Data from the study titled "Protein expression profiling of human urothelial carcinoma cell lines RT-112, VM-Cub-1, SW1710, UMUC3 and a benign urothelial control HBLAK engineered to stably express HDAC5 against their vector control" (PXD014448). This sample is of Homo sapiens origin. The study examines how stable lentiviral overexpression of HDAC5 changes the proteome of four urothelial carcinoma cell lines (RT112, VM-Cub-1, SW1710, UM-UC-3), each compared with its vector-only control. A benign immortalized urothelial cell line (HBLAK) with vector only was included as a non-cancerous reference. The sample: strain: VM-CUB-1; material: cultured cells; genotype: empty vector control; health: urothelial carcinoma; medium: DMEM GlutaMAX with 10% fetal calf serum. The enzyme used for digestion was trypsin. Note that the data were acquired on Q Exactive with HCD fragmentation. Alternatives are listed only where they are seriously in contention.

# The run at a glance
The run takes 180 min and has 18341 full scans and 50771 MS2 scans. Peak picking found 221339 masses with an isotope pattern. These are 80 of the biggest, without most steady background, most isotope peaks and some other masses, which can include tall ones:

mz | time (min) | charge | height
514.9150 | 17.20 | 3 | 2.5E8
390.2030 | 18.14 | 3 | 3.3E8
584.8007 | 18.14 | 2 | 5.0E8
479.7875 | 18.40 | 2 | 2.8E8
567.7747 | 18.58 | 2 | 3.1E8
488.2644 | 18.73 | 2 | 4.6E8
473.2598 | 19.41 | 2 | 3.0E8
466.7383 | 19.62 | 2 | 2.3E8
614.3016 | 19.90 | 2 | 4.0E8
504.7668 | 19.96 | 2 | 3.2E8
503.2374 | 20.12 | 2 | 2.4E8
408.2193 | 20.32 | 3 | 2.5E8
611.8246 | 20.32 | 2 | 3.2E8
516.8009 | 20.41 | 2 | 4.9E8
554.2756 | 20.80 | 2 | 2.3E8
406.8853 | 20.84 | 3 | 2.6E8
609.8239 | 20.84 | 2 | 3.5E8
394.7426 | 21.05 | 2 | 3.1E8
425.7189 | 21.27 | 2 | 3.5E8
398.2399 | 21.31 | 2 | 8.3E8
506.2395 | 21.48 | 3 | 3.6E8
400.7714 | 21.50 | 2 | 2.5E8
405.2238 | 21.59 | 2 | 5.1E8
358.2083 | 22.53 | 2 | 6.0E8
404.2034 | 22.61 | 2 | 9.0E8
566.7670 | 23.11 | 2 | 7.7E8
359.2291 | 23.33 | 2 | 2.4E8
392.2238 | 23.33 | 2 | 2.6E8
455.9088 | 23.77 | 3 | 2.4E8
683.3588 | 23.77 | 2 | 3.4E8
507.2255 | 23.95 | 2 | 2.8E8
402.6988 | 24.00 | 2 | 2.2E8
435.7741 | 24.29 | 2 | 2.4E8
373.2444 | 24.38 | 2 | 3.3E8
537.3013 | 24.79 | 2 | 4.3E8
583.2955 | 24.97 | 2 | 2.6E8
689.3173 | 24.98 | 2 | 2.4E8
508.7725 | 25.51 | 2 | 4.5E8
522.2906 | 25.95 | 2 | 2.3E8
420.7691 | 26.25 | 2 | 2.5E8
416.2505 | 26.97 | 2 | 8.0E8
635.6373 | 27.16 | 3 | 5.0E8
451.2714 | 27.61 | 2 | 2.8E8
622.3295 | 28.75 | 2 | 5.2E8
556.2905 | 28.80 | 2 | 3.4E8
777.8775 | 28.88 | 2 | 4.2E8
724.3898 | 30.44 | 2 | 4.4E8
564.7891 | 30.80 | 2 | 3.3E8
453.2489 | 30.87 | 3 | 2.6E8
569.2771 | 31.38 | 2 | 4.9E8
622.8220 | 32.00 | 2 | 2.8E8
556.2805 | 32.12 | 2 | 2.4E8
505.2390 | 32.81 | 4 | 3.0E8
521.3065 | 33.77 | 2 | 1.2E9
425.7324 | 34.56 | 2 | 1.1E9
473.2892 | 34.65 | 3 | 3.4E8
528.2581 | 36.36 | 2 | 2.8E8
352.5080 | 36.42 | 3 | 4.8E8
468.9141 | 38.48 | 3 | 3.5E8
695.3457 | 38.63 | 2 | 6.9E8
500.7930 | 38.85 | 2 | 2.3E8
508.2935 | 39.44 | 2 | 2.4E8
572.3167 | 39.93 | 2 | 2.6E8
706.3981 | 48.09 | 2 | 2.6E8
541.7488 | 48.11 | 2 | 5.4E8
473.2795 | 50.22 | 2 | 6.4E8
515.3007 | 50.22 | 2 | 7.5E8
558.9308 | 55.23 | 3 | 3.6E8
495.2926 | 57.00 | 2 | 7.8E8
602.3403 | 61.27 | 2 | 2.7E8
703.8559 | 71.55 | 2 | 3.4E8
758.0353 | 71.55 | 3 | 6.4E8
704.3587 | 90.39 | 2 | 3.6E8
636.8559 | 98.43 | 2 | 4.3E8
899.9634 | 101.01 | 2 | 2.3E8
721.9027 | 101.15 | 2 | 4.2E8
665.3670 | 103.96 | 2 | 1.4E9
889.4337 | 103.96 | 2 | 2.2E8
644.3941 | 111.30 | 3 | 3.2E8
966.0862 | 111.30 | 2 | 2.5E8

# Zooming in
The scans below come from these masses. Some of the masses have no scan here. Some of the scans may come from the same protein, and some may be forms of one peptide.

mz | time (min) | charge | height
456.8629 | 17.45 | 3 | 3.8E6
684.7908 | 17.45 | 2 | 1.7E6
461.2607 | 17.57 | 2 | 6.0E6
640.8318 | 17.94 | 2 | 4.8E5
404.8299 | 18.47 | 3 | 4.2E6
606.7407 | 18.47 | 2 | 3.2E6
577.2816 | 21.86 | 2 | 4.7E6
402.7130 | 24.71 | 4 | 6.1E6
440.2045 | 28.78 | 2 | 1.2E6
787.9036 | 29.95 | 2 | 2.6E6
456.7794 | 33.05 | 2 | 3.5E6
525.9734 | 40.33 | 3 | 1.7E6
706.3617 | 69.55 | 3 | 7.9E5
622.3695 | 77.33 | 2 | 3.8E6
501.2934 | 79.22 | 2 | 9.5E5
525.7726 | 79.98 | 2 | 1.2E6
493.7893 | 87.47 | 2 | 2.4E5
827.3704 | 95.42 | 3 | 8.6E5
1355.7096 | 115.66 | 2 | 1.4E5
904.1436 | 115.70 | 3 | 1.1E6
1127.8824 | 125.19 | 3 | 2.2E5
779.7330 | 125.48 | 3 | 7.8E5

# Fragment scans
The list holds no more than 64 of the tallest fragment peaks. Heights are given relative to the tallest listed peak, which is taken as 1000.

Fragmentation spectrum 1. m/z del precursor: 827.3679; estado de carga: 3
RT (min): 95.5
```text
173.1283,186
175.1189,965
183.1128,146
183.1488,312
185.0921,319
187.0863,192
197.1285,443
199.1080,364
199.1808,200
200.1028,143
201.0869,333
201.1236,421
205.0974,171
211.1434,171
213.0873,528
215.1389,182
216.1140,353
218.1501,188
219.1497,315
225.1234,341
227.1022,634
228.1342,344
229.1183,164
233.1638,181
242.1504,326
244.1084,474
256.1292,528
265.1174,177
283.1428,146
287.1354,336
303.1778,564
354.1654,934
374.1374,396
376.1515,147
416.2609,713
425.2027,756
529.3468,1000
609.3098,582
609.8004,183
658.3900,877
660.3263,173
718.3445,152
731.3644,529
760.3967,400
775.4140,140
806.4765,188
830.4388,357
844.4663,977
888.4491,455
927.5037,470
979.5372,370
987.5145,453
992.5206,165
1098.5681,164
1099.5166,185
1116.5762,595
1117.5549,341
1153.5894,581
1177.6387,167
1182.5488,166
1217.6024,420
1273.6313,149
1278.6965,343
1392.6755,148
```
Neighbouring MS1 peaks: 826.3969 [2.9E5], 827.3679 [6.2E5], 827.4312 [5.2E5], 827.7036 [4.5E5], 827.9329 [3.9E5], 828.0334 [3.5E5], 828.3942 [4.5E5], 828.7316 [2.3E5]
Interpreted peaks:
175.1189,y1
216.1140,a2
244.1084,b2
287.1354,TGQ internal
303.1778,y2
374.1374,PEM(+15.99) internal
416.2609,y3
529.3468,y4
609.3098,y9^2
658.3900,y5
844.4663,y6
927.5037,y7-CH4SO
1217.6024,y9
Top candidate: GWTGQESLSDSDPEM(+15.99)WELLQR
Conf.: 0.90
Close rivals: nothing close
From: Serine hydroxymethyltransferase, mitochondrial (SHMT2, P34897)

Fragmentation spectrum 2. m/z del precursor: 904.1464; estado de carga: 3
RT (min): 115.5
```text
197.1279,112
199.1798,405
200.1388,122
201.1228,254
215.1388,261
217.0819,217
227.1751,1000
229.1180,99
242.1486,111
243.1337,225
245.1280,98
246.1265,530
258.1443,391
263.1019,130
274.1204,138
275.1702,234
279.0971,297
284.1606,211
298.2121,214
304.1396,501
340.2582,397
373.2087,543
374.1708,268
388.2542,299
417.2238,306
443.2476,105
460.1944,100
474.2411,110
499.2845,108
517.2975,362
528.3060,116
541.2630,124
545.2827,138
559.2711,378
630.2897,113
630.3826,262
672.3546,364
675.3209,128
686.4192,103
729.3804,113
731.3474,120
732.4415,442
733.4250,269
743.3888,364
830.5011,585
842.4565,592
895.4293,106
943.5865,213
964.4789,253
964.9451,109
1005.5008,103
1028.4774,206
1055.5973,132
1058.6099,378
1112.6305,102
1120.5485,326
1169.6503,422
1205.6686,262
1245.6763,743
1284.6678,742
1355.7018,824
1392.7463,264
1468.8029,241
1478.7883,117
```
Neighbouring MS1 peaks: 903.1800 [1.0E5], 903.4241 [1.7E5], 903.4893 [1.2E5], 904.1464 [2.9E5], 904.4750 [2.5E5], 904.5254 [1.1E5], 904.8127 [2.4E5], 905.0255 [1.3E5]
Interpreted peaks:
217.0819,b2
258.1443,y2-NH3
275.1702,y2
388.2542,y3
443.2476,SILE internal
499.2845,y4-H2O
517.2975,y4
541.2630,b5-H2O
559.2711,b5
630.3826,y5
672.3546,b6
743.3888,b7
830.5011,y7
842.4565,b8
943.5865,y8
1058.6099,y9
1120.5485,b10
1205.6686,y10
1355.7018,precursor^2
Top candidate: SEDKVIAVYDLGGGTFDISILEIQK
Conf.: 0.99
Close rivals: nothing close
From: Stress-70 protein, mitochondrial (HSPA9, P38646)

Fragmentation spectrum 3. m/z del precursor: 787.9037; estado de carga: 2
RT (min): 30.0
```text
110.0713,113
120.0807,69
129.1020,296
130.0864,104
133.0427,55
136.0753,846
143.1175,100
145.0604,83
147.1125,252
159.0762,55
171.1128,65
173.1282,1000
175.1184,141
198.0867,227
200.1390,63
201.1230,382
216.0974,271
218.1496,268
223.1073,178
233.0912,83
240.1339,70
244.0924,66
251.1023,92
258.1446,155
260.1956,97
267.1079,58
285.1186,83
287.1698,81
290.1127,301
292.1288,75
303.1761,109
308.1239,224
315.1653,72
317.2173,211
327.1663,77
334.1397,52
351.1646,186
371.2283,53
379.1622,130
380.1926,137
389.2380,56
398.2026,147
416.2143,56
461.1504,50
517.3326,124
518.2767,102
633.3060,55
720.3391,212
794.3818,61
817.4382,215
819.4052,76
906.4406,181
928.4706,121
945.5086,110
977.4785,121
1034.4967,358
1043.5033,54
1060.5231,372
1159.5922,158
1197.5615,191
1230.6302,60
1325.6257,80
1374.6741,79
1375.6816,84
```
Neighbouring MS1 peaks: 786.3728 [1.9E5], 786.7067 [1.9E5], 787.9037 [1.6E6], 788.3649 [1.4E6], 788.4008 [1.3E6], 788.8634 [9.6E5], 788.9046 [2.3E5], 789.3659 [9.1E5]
Interpreted peaks:
129.1020,y1-H2O
130.0864,y1-NH3
147.1125,y1
173.1282,a2
198.0867,GSA-H2O internal
200.1390,y2-H2O
201.1230,b2
216.0974,GSA internal
218.1496,y2
240.1339,b3-H2O
258.1446,b3
315.1653,GSAV internal
317.2173,y3
327.1663,b4-H2O
371.2283,SIVA internal
398.2026,b5-H2O
416.2143,b5
517.3326,y5
817.4382,y8
928.4706,y9-NH3
1043.5033,y10-NH3
1060.5231,y10
1159.5922,y11
1230.6302,y12
1374.6741,y14
1375.6816,y14 13C
Top candidate: SIGSAVDQGNESIVAK
Conf.: 0.99
Close rivals: nothing close
From: Rac GTPase-activating protein 1 (RACGAP1, Q9H0H5)
Likely also present: YSGAYGASVSDEELK/2 at m/z 788.36, with b2 251.1023, y2 260.1956, b3 308.1239, b4 379.1622, y3 389.2380, y4 518.2767, y5 633.3060, y6 720.3391, y7 819.4052, y8 906.4406, y9 977.4785, y10 1034.4967, y11 1197.5615, y13 1325.6257

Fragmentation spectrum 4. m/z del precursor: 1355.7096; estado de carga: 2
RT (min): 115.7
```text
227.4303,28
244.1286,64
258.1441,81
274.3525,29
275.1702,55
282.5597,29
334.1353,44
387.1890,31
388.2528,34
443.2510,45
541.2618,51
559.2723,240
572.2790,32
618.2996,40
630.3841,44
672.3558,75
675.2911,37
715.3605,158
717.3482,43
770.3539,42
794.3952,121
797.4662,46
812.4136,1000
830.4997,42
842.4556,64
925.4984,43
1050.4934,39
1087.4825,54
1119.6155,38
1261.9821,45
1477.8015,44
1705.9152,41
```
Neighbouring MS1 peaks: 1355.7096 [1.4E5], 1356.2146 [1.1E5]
Same neutral mass as scan 2, in a different charge state and at about the same time. Shared peaks include that scan's b5, b6, b8, y2, y3, y5 and y7.
Interpreted peaks:
258.1441,y2-NH3
275.1702,y2
388.2528,y3
443.2510,SILE internal
541.2618,b5-H2O
559.2723,b5
630.3841,y5
672.3558,b6
830.4997,y7
842.4556,b8
1477.8015,y14
1705.9152,y16
Top candidate: SEDKVIAVYDLGGGTFDISILEIQK
Conf.: 0.90
Close rivals: nothing close
From: Stress-70 protein, mitochondrial (HSPA9, P38646)

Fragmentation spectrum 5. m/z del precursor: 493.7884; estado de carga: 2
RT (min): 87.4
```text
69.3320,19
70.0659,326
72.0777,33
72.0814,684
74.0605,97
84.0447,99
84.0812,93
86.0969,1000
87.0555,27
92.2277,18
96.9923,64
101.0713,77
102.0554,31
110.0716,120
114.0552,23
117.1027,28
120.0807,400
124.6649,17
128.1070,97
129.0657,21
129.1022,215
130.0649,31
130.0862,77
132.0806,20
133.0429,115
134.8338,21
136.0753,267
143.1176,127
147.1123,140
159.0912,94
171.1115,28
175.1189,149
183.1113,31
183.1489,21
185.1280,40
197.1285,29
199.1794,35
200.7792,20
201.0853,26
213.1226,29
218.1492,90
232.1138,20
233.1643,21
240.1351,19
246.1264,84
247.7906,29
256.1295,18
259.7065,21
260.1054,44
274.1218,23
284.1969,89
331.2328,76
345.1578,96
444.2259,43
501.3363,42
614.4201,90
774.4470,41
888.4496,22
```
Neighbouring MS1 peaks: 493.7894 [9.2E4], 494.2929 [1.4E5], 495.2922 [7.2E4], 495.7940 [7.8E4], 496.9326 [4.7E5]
Interpreted peaks:
72.0814,Imm-V
84.0812,Imm-K-NH3
86.0969,Imm-L/I
114.0552,b1
129.1022,y1-H2O
130.0862,y1-NH3
133.0429,Imm-C(cam)
143.1176,AV-CO internal
147.1123,y1
171.1115,AV internal
185.1280,a2
213.1226,b2
218.1492,y2
246.1264,C(+57.02)I-CO internal
260.1054,VC(+57.02) internal
274.1218,C(+57.02)I internal
284.1969,IAV internal
331.2328,y3
345.1578,a3
444.2259,VC(+57.02)IA internal
501.3363,y5
614.4201,y6
774.4470,y7
Top candidate: (+42.01)-AVC(+57.02)IAVIAK
Conf.: 0.99
Close rivals: nothing close
From: Trafficking protein particle complex subunit 2-like protein (TRAPPC2L, Q9UL33)

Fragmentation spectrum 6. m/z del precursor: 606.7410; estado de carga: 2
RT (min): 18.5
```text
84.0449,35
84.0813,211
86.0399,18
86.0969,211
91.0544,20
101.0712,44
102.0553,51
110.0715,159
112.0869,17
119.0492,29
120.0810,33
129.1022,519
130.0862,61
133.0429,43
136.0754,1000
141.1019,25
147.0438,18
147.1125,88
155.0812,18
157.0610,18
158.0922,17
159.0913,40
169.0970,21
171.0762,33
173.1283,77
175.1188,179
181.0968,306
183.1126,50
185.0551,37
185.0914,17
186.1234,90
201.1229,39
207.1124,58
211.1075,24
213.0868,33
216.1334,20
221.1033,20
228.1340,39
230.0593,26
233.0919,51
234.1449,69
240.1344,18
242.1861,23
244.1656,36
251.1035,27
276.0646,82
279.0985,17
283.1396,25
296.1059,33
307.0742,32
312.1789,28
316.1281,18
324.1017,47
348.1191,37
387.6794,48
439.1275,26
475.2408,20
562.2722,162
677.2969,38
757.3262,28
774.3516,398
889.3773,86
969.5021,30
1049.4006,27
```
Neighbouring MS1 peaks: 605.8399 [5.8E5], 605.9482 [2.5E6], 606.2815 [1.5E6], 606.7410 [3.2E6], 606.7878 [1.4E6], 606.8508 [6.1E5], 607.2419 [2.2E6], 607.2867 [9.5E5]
Interpreted peaks:
110.0715,Imm-H
112.0869,Imm-R-NH3
133.0429,Imm-C(cam)
136.0754,Imm-Y
158.0922,y1-NH3
175.1188,y1
185.0914,DP-CO internal
213.0868,DP internal
233.0919,SY-H2O internal
251.1035,SY internal
276.0646,C(+57.02)D internal
296.1059,a2
312.1789,y2
324.1017,b2
387.6794,y6^2
439.1275,b3
475.2408,y3
562.2722,y4
677.2969,y5
757.3262,y6-NH3
774.3516,y6
889.3773,y7
1049.4006,y8
Top candidate: YC(+57.02)DPDSYHR
Conf.: 0.99
Close rivals: nothing close
From: Splicing factor U2AF 65 kDa subunit (U2AF2, P26368)

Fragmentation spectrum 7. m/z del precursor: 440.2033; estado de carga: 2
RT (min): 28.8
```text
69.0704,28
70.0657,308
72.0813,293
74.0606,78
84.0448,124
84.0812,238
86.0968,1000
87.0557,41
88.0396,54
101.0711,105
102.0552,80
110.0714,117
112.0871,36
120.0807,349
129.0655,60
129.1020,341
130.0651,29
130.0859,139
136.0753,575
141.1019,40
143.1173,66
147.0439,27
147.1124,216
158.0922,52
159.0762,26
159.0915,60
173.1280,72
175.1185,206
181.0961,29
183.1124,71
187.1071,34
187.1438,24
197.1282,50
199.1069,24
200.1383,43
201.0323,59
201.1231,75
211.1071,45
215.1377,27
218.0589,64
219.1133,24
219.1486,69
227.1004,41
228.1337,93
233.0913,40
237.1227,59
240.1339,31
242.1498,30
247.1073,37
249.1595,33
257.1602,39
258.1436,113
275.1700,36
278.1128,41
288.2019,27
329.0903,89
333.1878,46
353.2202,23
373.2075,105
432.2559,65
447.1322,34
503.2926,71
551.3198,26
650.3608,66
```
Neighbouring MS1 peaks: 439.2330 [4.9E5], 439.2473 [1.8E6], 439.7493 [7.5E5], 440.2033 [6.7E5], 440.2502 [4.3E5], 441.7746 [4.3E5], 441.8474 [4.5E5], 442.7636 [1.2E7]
Interpreted peaks:
84.0448,Imm-Q-NH3
84.0812,Imm-K-NH3
86.0968,Imm-L/I
101.0711,Imm-Q
129.1020,y1-H2O
130.0859,y1-NH3
136.0753,Imm-Y
147.1124,y1
201.0323,b2
257.1602,y2-H2O
258.1436,y2-NH3
275.1700,y2
329.0903,b3
551.3198,y4
Top candidate: C(+39.99)GQYIQK
Conf.: 0.50
Close rivals: nothing close
From: Myoferlin (MYOF, Q9NZM1), if the peptide is right

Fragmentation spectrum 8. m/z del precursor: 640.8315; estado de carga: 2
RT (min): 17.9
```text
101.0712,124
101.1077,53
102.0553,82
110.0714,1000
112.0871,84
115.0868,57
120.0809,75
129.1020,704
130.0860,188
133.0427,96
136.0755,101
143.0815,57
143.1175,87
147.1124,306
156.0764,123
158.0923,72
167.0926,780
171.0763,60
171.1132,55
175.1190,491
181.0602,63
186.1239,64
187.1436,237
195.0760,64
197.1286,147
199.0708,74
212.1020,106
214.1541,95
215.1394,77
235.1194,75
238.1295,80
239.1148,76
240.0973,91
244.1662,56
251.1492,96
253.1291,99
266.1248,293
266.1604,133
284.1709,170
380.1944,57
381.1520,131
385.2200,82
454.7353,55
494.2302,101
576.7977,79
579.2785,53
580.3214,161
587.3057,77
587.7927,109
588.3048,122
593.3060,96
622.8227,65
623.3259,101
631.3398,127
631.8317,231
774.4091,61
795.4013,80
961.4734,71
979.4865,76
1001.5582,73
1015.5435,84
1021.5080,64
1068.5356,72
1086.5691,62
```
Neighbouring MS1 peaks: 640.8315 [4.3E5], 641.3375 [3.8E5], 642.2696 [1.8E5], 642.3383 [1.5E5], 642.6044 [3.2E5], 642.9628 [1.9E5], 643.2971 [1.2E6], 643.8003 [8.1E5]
Interpreted peaks:
101.1077,Imm-K
110.0714,Imm-H
129.1020,y1-H2O
130.0860,y1-NH3
147.1124,y1
167.0926,a1
238.1295,a2
239.1148,TH internal
266.1248,b2
266.1604,y2-H2O
284.1709,y2
381.1520,b3
385.2200,y3
494.2302,b4
587.3057,y5
593.3060,b5
631.8317,precursor-H2O^2
795.4013,b7
979.4865,b9-H2O
1015.5435,y9
1086.5691,y10
Top candidate: (+57.02)-HADIVTTTTHK
Conf.: 0.55
Close rivals: H(+57.02)ADIVTTTTHK (0.35)
Same sequence; the site is what is uncertain.
From: Serine hydroxymethyltransferase, mitochondrial (SHMT2, P34897)

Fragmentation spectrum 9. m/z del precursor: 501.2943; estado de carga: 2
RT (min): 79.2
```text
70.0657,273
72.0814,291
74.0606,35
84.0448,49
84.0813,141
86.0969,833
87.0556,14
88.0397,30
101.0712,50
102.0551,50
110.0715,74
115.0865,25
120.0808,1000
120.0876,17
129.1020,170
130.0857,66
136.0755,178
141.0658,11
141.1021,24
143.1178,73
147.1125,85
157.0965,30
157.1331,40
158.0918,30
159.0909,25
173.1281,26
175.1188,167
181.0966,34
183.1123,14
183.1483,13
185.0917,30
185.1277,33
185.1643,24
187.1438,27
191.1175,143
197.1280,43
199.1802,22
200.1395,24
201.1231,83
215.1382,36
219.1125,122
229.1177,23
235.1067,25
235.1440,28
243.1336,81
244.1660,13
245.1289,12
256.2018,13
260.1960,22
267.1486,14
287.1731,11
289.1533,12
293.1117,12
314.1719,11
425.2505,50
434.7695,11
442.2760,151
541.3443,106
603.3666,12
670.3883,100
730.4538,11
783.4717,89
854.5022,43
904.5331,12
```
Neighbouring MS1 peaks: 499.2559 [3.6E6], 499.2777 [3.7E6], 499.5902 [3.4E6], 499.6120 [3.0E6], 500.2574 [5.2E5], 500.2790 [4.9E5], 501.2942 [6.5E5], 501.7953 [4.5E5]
Interpreted peaks:
70.0657,Imm-P
72.0814,Imm-V
84.0448,Imm-E-H2O
86.0969,Imm-L/I
102.0551,Imm-E
120.0808,Imm-F
157.1331,AL-CO internal
158.0918,y1-NH3
175.1188,y1
185.1277,AL internal
191.1175,a2
197.1280,VP internal
201.1231,EV-CO internal
215.1382,LE-CO internal
219.1125,b2
229.1177,EV internal
243.1336,LE internal
314.1719,ALE internal
425.2505,y4-NH3
442.2760,y4
541.3443,y5
670.3883,y6
783.4717,y7
854.5022,y8
Top candidate: FALEVPGLR
Conf.: 0.99
Close rivals: nothing close
From: tRNA (guanine(26)-N(2))-dimethyltransferase (TRMT1, Q9NXH9)

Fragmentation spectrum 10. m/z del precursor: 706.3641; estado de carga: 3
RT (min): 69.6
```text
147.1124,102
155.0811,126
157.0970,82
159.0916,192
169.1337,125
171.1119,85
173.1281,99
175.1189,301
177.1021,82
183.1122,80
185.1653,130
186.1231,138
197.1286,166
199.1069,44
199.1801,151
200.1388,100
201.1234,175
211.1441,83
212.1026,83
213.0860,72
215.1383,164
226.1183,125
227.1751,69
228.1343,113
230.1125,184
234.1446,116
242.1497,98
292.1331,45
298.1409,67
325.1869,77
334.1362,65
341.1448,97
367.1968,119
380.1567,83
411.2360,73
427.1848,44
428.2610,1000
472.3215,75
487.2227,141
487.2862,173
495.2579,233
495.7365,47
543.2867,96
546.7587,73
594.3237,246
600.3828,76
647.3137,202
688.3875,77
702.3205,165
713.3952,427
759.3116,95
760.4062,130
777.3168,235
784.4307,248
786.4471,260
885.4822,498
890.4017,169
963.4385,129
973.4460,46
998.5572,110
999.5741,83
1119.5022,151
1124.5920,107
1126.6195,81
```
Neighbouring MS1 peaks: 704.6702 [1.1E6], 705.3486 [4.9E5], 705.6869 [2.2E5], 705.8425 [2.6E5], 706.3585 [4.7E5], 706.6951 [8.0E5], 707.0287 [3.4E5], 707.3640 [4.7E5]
Interpreted peaks:
157.0970,VG internal
169.1337,PV-CO internal
171.1119,GL internal
175.1189,y1
186.1231,b1
197.1286,PV internal
212.1026,TQ-H2O internal
213.0860,DP internal
215.1383,TL internal
230.1125,TQ internal
242.1497,QI internal
380.1567,b7-H2O^2
411.2360,y4-NH3
428.2610,y4
487.2227,b9-H2O^2
543.2867,y5
713.3952,y7
759.3116,b7-H2O
777.3168,b7
784.4307,y8
885.4822,y9
890.4017,b8
973.4460,b9-H2O
998.5572,y10
1119.5022,b10
1126.6195,y11
Top candidate: (+57.02)-KAC(+57.02)GDSTLTQITAGLDPVGR
Conf.: 0.40
Close rivals: K(+57.02)AC(+57.02)GDSTLTQITAGLDPVGR (0.15)
Same sequence; the site is what is uncertain.
From: Guanine nucleotide-binding protein G(I)/G(S)/G(T) subunit beta-2 (GNB2, P62879), if the peptide is right

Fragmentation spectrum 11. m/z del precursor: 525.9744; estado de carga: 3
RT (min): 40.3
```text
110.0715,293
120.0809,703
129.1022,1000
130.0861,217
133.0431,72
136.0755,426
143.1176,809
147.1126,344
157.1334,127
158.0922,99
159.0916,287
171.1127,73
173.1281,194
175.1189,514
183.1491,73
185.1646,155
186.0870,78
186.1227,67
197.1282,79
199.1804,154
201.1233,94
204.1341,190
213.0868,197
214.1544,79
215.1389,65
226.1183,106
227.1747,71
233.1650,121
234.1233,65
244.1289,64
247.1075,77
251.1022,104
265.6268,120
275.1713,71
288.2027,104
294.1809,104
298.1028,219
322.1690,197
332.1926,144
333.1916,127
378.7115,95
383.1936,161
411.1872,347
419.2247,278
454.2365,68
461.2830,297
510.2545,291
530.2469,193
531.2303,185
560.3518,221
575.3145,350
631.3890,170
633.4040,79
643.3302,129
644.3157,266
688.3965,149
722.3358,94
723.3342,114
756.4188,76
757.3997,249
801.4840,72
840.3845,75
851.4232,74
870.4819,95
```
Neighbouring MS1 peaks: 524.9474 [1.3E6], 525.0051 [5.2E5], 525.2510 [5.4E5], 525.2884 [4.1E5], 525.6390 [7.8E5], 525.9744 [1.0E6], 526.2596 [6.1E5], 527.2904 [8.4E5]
Interpreted peaks:
110.0715,Imm-H
129.1022,y1-H2O
130.0861,y1-NH3
147.1126,y1
186.0870,GAG internal
186.1227,y2-H2O
204.1341,y2
226.1183,b2
244.1289,GVS internal
265.6268,b5-H2O^2
275.1713,y3
322.1690,b6-H2O^2
332.1926,y4
378.7115,b7-H2O^2
419.2247,y5
530.2469,b5-H2O
531.2303,b5-NH3
575.3145,y7
643.3302,b6-H2O
644.3157,b6-NH3
688.3965,y8
756.4188,b7-H2O
757.3997,b7-NH3
801.4840,y9
870.4819,b8-NH3
Top candidate: QPQGHLLLIGVSGAGK isolated at M+1
Conf.: 0.90
Close rivals: nothing close
From: Cytoplasmic dynein 1 heavy chain 1 (DYNC1H1, Q14204)

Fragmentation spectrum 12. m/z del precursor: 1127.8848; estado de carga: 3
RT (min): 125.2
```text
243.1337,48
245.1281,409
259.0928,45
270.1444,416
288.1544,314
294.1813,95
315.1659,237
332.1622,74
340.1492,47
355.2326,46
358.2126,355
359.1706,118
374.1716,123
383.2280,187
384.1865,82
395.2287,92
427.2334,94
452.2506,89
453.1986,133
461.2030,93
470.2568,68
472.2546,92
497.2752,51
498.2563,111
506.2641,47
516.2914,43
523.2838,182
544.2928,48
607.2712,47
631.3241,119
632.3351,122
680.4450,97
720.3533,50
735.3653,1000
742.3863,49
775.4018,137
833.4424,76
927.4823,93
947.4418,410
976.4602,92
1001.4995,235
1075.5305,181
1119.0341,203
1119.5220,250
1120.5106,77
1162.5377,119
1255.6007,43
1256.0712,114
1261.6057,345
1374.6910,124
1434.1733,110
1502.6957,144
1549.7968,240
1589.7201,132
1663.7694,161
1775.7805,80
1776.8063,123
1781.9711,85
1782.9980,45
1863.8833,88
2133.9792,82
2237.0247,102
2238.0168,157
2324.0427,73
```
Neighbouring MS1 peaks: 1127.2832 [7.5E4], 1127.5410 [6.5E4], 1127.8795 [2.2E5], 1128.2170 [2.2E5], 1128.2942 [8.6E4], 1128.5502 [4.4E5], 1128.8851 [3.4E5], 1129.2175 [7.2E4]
Interpreted peaks:
243.1337,EI internal
245.1281,PF internal
270.1444,b3-H2O
288.1544,b3
294.1813,y2
315.1659,SLN internal
332.1622,SPF internal
358.2126,PFL internal
359.1706,NPF internal
374.1716,PFE internal
383.2280,b4-H2O
395.2287,y3
461.2030,SPFE internal
472.2546,LNPF internal
497.2752,b5-H2O
498.2563,b5-NH3
506.2641,y4-NH3
523.2838,y4
544.2928,PFLW internal
631.3241,PFLWS internal
735.3653,y6
742.3863,b7-NH3
947.4418,y8
1075.5305,y9
1119.0341,y19^2
1162.5377,y20^2
1255.6007,y21^2
1261.6057,y11
1374.6910,y12
1434.1733,y24^2
1663.7694,y14
1863.8833,y16
2237.0247,y19
2238.0168,y19 13C
2324.0427,y20
Top candidate: SLSLNPFLWSPFESLC(+57.02)EIGEKPDPDQTFK
Conf.: 0.99
Close rivals: nothing close
From: Cell division cycle protein 27 homolog (CDC27, P30260)

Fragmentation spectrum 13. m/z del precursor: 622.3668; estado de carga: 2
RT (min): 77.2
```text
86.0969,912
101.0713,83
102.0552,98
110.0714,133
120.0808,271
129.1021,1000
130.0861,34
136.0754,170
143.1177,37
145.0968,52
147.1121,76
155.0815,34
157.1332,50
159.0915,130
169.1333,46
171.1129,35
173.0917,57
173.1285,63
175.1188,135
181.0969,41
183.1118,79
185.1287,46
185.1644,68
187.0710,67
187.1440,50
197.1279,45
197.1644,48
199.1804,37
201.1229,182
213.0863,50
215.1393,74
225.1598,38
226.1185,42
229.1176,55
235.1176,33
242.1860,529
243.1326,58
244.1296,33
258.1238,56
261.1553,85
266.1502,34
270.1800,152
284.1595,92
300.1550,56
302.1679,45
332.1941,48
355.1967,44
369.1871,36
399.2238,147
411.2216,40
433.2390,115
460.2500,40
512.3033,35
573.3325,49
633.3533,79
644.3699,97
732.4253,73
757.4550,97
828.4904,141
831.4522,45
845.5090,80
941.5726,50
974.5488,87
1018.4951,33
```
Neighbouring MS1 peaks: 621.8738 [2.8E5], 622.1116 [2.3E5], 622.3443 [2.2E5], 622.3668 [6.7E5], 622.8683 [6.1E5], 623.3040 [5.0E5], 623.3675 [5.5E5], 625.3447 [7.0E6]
Interpreted peaks:
86.0969,Imm-L/I
102.0552,Imm-E
129.1021,a1
130.0861,y1-NH3
145.0968,TA-CO internal
147.1121,y1
155.0815,TA-H2O internal
173.0917,TA internal
173.1285,SI-CO internal
183.1118,SI-H2O internal
187.1440,IT-CO internal
197.1279,IT-H2O internal
201.1229,SI internal
215.1393,IT internal
242.1860,a2
243.1326,LE internal
244.1296,y2-NH3
261.1553,y2
270.1800,b2
284.1595,SIT-H2O internal
302.1679,SIT internal
332.1941,y3
399.2238,b3
433.2390,y4
512.3033,b4
633.3533,y6
732.4253,y7
828.4904,y8-NH3
845.5090,y8
974.5488,y9
Top candidate: (+57.02)-VLELVSITANK
Conf.: 0.70
Close rivals: nothing close
From: Serine hydroxymethyltransferase, mitochondrial (SHMT2, P34897), if the peptide is right

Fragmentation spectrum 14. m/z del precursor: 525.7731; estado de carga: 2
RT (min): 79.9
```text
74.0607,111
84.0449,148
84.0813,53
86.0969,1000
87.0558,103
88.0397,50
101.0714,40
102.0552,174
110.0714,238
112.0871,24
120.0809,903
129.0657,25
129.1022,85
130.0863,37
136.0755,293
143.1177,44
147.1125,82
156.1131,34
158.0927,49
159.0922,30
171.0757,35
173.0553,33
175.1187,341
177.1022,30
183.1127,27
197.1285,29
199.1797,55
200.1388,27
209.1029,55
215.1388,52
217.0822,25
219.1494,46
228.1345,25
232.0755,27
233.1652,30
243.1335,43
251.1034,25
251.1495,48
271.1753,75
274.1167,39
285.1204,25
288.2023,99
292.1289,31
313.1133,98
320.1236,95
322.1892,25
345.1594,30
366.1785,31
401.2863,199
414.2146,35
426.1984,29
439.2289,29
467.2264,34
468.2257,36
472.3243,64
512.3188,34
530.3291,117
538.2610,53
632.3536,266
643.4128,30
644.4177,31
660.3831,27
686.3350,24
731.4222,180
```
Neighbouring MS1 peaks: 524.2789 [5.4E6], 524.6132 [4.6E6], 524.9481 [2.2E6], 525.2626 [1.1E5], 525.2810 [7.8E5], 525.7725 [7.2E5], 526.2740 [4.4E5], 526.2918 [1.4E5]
Interpreted peaks:
86.0969,Imm-L/I
88.0397,a1
112.0871,Imm-R-NH3
120.0809,Imm-F
158.0927,y1-NH3
173.0553,b2
175.1187,y1
232.0755,C(+57.02)A internal
271.1753,y2-NH3
288.2023,y2
292.1289,a3
320.1236,b3
345.1594,C(+57.02)AL internal
401.2863,y3
472.3243,y4
632.3536,y5
731.4222,y6
Top candidate: DGFVC(+57.02)ALLR
Conf.: 0.99
Close rivals: nothing close
From: Protein THEM6 (THEM6, Q8WUY1)

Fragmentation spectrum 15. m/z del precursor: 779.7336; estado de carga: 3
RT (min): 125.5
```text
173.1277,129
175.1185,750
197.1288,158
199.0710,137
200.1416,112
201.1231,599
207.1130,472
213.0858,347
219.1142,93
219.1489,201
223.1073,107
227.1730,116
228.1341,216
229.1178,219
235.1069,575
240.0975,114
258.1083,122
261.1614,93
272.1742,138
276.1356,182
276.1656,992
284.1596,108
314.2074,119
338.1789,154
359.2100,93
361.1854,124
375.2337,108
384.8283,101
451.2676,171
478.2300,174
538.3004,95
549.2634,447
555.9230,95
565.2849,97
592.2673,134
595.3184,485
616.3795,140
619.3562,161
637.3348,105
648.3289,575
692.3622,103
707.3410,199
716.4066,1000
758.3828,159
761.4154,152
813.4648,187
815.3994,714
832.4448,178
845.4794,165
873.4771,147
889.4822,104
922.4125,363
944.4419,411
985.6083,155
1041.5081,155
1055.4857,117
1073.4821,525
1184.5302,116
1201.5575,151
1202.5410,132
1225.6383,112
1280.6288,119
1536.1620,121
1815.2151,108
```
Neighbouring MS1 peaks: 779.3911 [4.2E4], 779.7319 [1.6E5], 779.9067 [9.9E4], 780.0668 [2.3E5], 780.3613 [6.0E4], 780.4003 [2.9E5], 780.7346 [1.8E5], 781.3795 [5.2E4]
Interpreted peaks:
175.1185,y1
207.1130,a2
235.1069,b2
314.2074,LSL internal
338.1789,y2
451.2676,y3
538.3004,y4
592.2673,y10-H2O^2
595.3184,y5
707.3410,y12^2
758.3828,y6
815.3994,y7
944.4419,y8
1055.4857,y9-H2O
1073.4821,y9
1184.5302,y10-NH3
1201.5575,y10
Top candidate: SFFQTLSLLVQEEGYGSLYR
Conf.: 0.99
Close rivals: nothing close
From: Solute carrier family 25 member 36 (SLC25A36, Q96CQ1)

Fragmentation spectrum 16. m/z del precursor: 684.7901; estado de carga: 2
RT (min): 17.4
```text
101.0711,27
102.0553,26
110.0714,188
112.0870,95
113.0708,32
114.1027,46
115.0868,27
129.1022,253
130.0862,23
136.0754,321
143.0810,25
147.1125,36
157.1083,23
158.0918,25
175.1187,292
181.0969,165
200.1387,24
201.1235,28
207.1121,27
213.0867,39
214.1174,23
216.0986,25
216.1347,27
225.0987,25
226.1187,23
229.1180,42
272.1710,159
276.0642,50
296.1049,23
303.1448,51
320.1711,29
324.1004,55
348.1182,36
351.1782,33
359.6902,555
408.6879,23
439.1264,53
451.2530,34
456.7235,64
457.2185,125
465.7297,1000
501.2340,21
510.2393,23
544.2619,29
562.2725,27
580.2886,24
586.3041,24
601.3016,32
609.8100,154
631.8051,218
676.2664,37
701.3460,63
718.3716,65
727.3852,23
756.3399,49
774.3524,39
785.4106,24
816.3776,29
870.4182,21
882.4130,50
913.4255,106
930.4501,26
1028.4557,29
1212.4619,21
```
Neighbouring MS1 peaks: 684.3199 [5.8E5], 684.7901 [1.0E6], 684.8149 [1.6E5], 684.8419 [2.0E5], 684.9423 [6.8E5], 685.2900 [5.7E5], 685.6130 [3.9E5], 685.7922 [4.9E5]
Relative to scan 6, the neutral mass is about 156.10 Da heavier. Shared peaks include scan 6's b2, b3 and y1. Moved by the same mass, divided by the ion's charge: scan 6's y4 to 718.3716 (y5 here), y6 to 930.4501 (y7 here), y6^2 to 465.7297 (y7^2 here).
Interpreted peaks:
110.0714,Imm-H
112.0870,Imm-R-NH3
136.0754,Imm-Y
157.1083,y1-H2O
158.0918,y1-NH3
175.1187,y1
213.0867,DP internal
276.0642,C(+57.02)D internal
296.1049,a2
324.1004,b2
351.1782,y5-NH3^2
359.6902,y5^2
408.6879,y6-NH3^2
439.1264,b3
451.2530,y3-NH3
456.7235,y7-H2O^2
457.2185,y7-NH3^2
465.7297,y7^2
544.2619,SYHR internal
701.3460,y5-NH3
718.3716,y5
756.3399,PDSYHR internal
816.3776,y6-NH3
913.4255,y7-NH3
930.4501,y7
1028.4557,y8-NH3
Top candidate: YC(+57.02)DPDSYHRR
Conf.: 0.90
Close rivals: nothing close
From: Splicing factor U2AF 65 kDa subunit (U2AF2, P26368)

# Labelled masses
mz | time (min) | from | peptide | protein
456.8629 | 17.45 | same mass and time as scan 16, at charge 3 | YC(+57.02)DPDSYHRR | U2AF2
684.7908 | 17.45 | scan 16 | YC(+57.02)DPDSYHRR | U2AF2
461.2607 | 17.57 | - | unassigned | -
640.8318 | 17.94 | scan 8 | (+57.02)-HADIVTTTTHK (site uncertain) | SHMT2
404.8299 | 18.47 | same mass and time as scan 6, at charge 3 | YC(+57.02)DPDSYHR | U2AF2
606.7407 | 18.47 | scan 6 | YC(+57.02)DPDSYHR | U2AF2
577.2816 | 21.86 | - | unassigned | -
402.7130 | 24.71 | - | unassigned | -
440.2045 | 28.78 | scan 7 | C(+39.99)GQYIQK (only a guess) | MYOF, if the peptide is right
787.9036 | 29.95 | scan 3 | SIGSAVDQGNESIVAK | RACGAP1
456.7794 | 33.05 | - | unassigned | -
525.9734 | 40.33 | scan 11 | QPQGHLLLIGVSGAGK isolated at M+1 | DYNC1H1
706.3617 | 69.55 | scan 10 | (+57.02)-KAC(+57.02)GDSTLTQITAGLDPVGR (only a guess) | GNB2, if the peptide is right
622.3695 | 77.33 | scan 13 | (+57.02)-VLELVSITANK (uncertain) | SHMT2, if the peptide is right
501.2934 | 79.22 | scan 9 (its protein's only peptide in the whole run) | FALEVPGLR | TRMT1 (rests on one peptide)
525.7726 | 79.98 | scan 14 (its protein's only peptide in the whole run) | DGFVC(+57.02)ALLR | THEM6 (rests on one peptide)
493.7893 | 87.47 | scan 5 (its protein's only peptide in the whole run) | (+42.01)-AVC(+57.02)IAVIAK | TRAPPC2L (rests on one peptide)
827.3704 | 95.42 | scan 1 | GWTGQESLSDSDPEM(+15.99)WELLQR | SHMT2
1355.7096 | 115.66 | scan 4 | SEDKVIAVYDLGGGTFDISILEIQK | HSPA9
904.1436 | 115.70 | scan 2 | SEDKVIAVYDLGGGTFDISILEIQK | HSPA9
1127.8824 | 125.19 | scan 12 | SLSLNPFLWSPFESLC(+57.02)EIGEKPDPDQTFK | CDC27
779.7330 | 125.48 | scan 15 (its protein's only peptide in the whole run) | SFFQTLSLLVQEEGYGSLYR | SLC25A36 (rests on one peptide)

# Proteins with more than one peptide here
- Scans 1 and 8: 2 peptides of Serine hydroxymethyltransferase, mitochondrial (SHMT2, P34897). These scans cover residues 42-62 and 270-280 of its 504 residues. Scan 13 may belong here too.
- Scans 6 and 16: 2 peptides of Splicing factor U2AF 65 kDa subunit (U2AF2, P26368). These scans cover residues 463-472 of its 475 residues.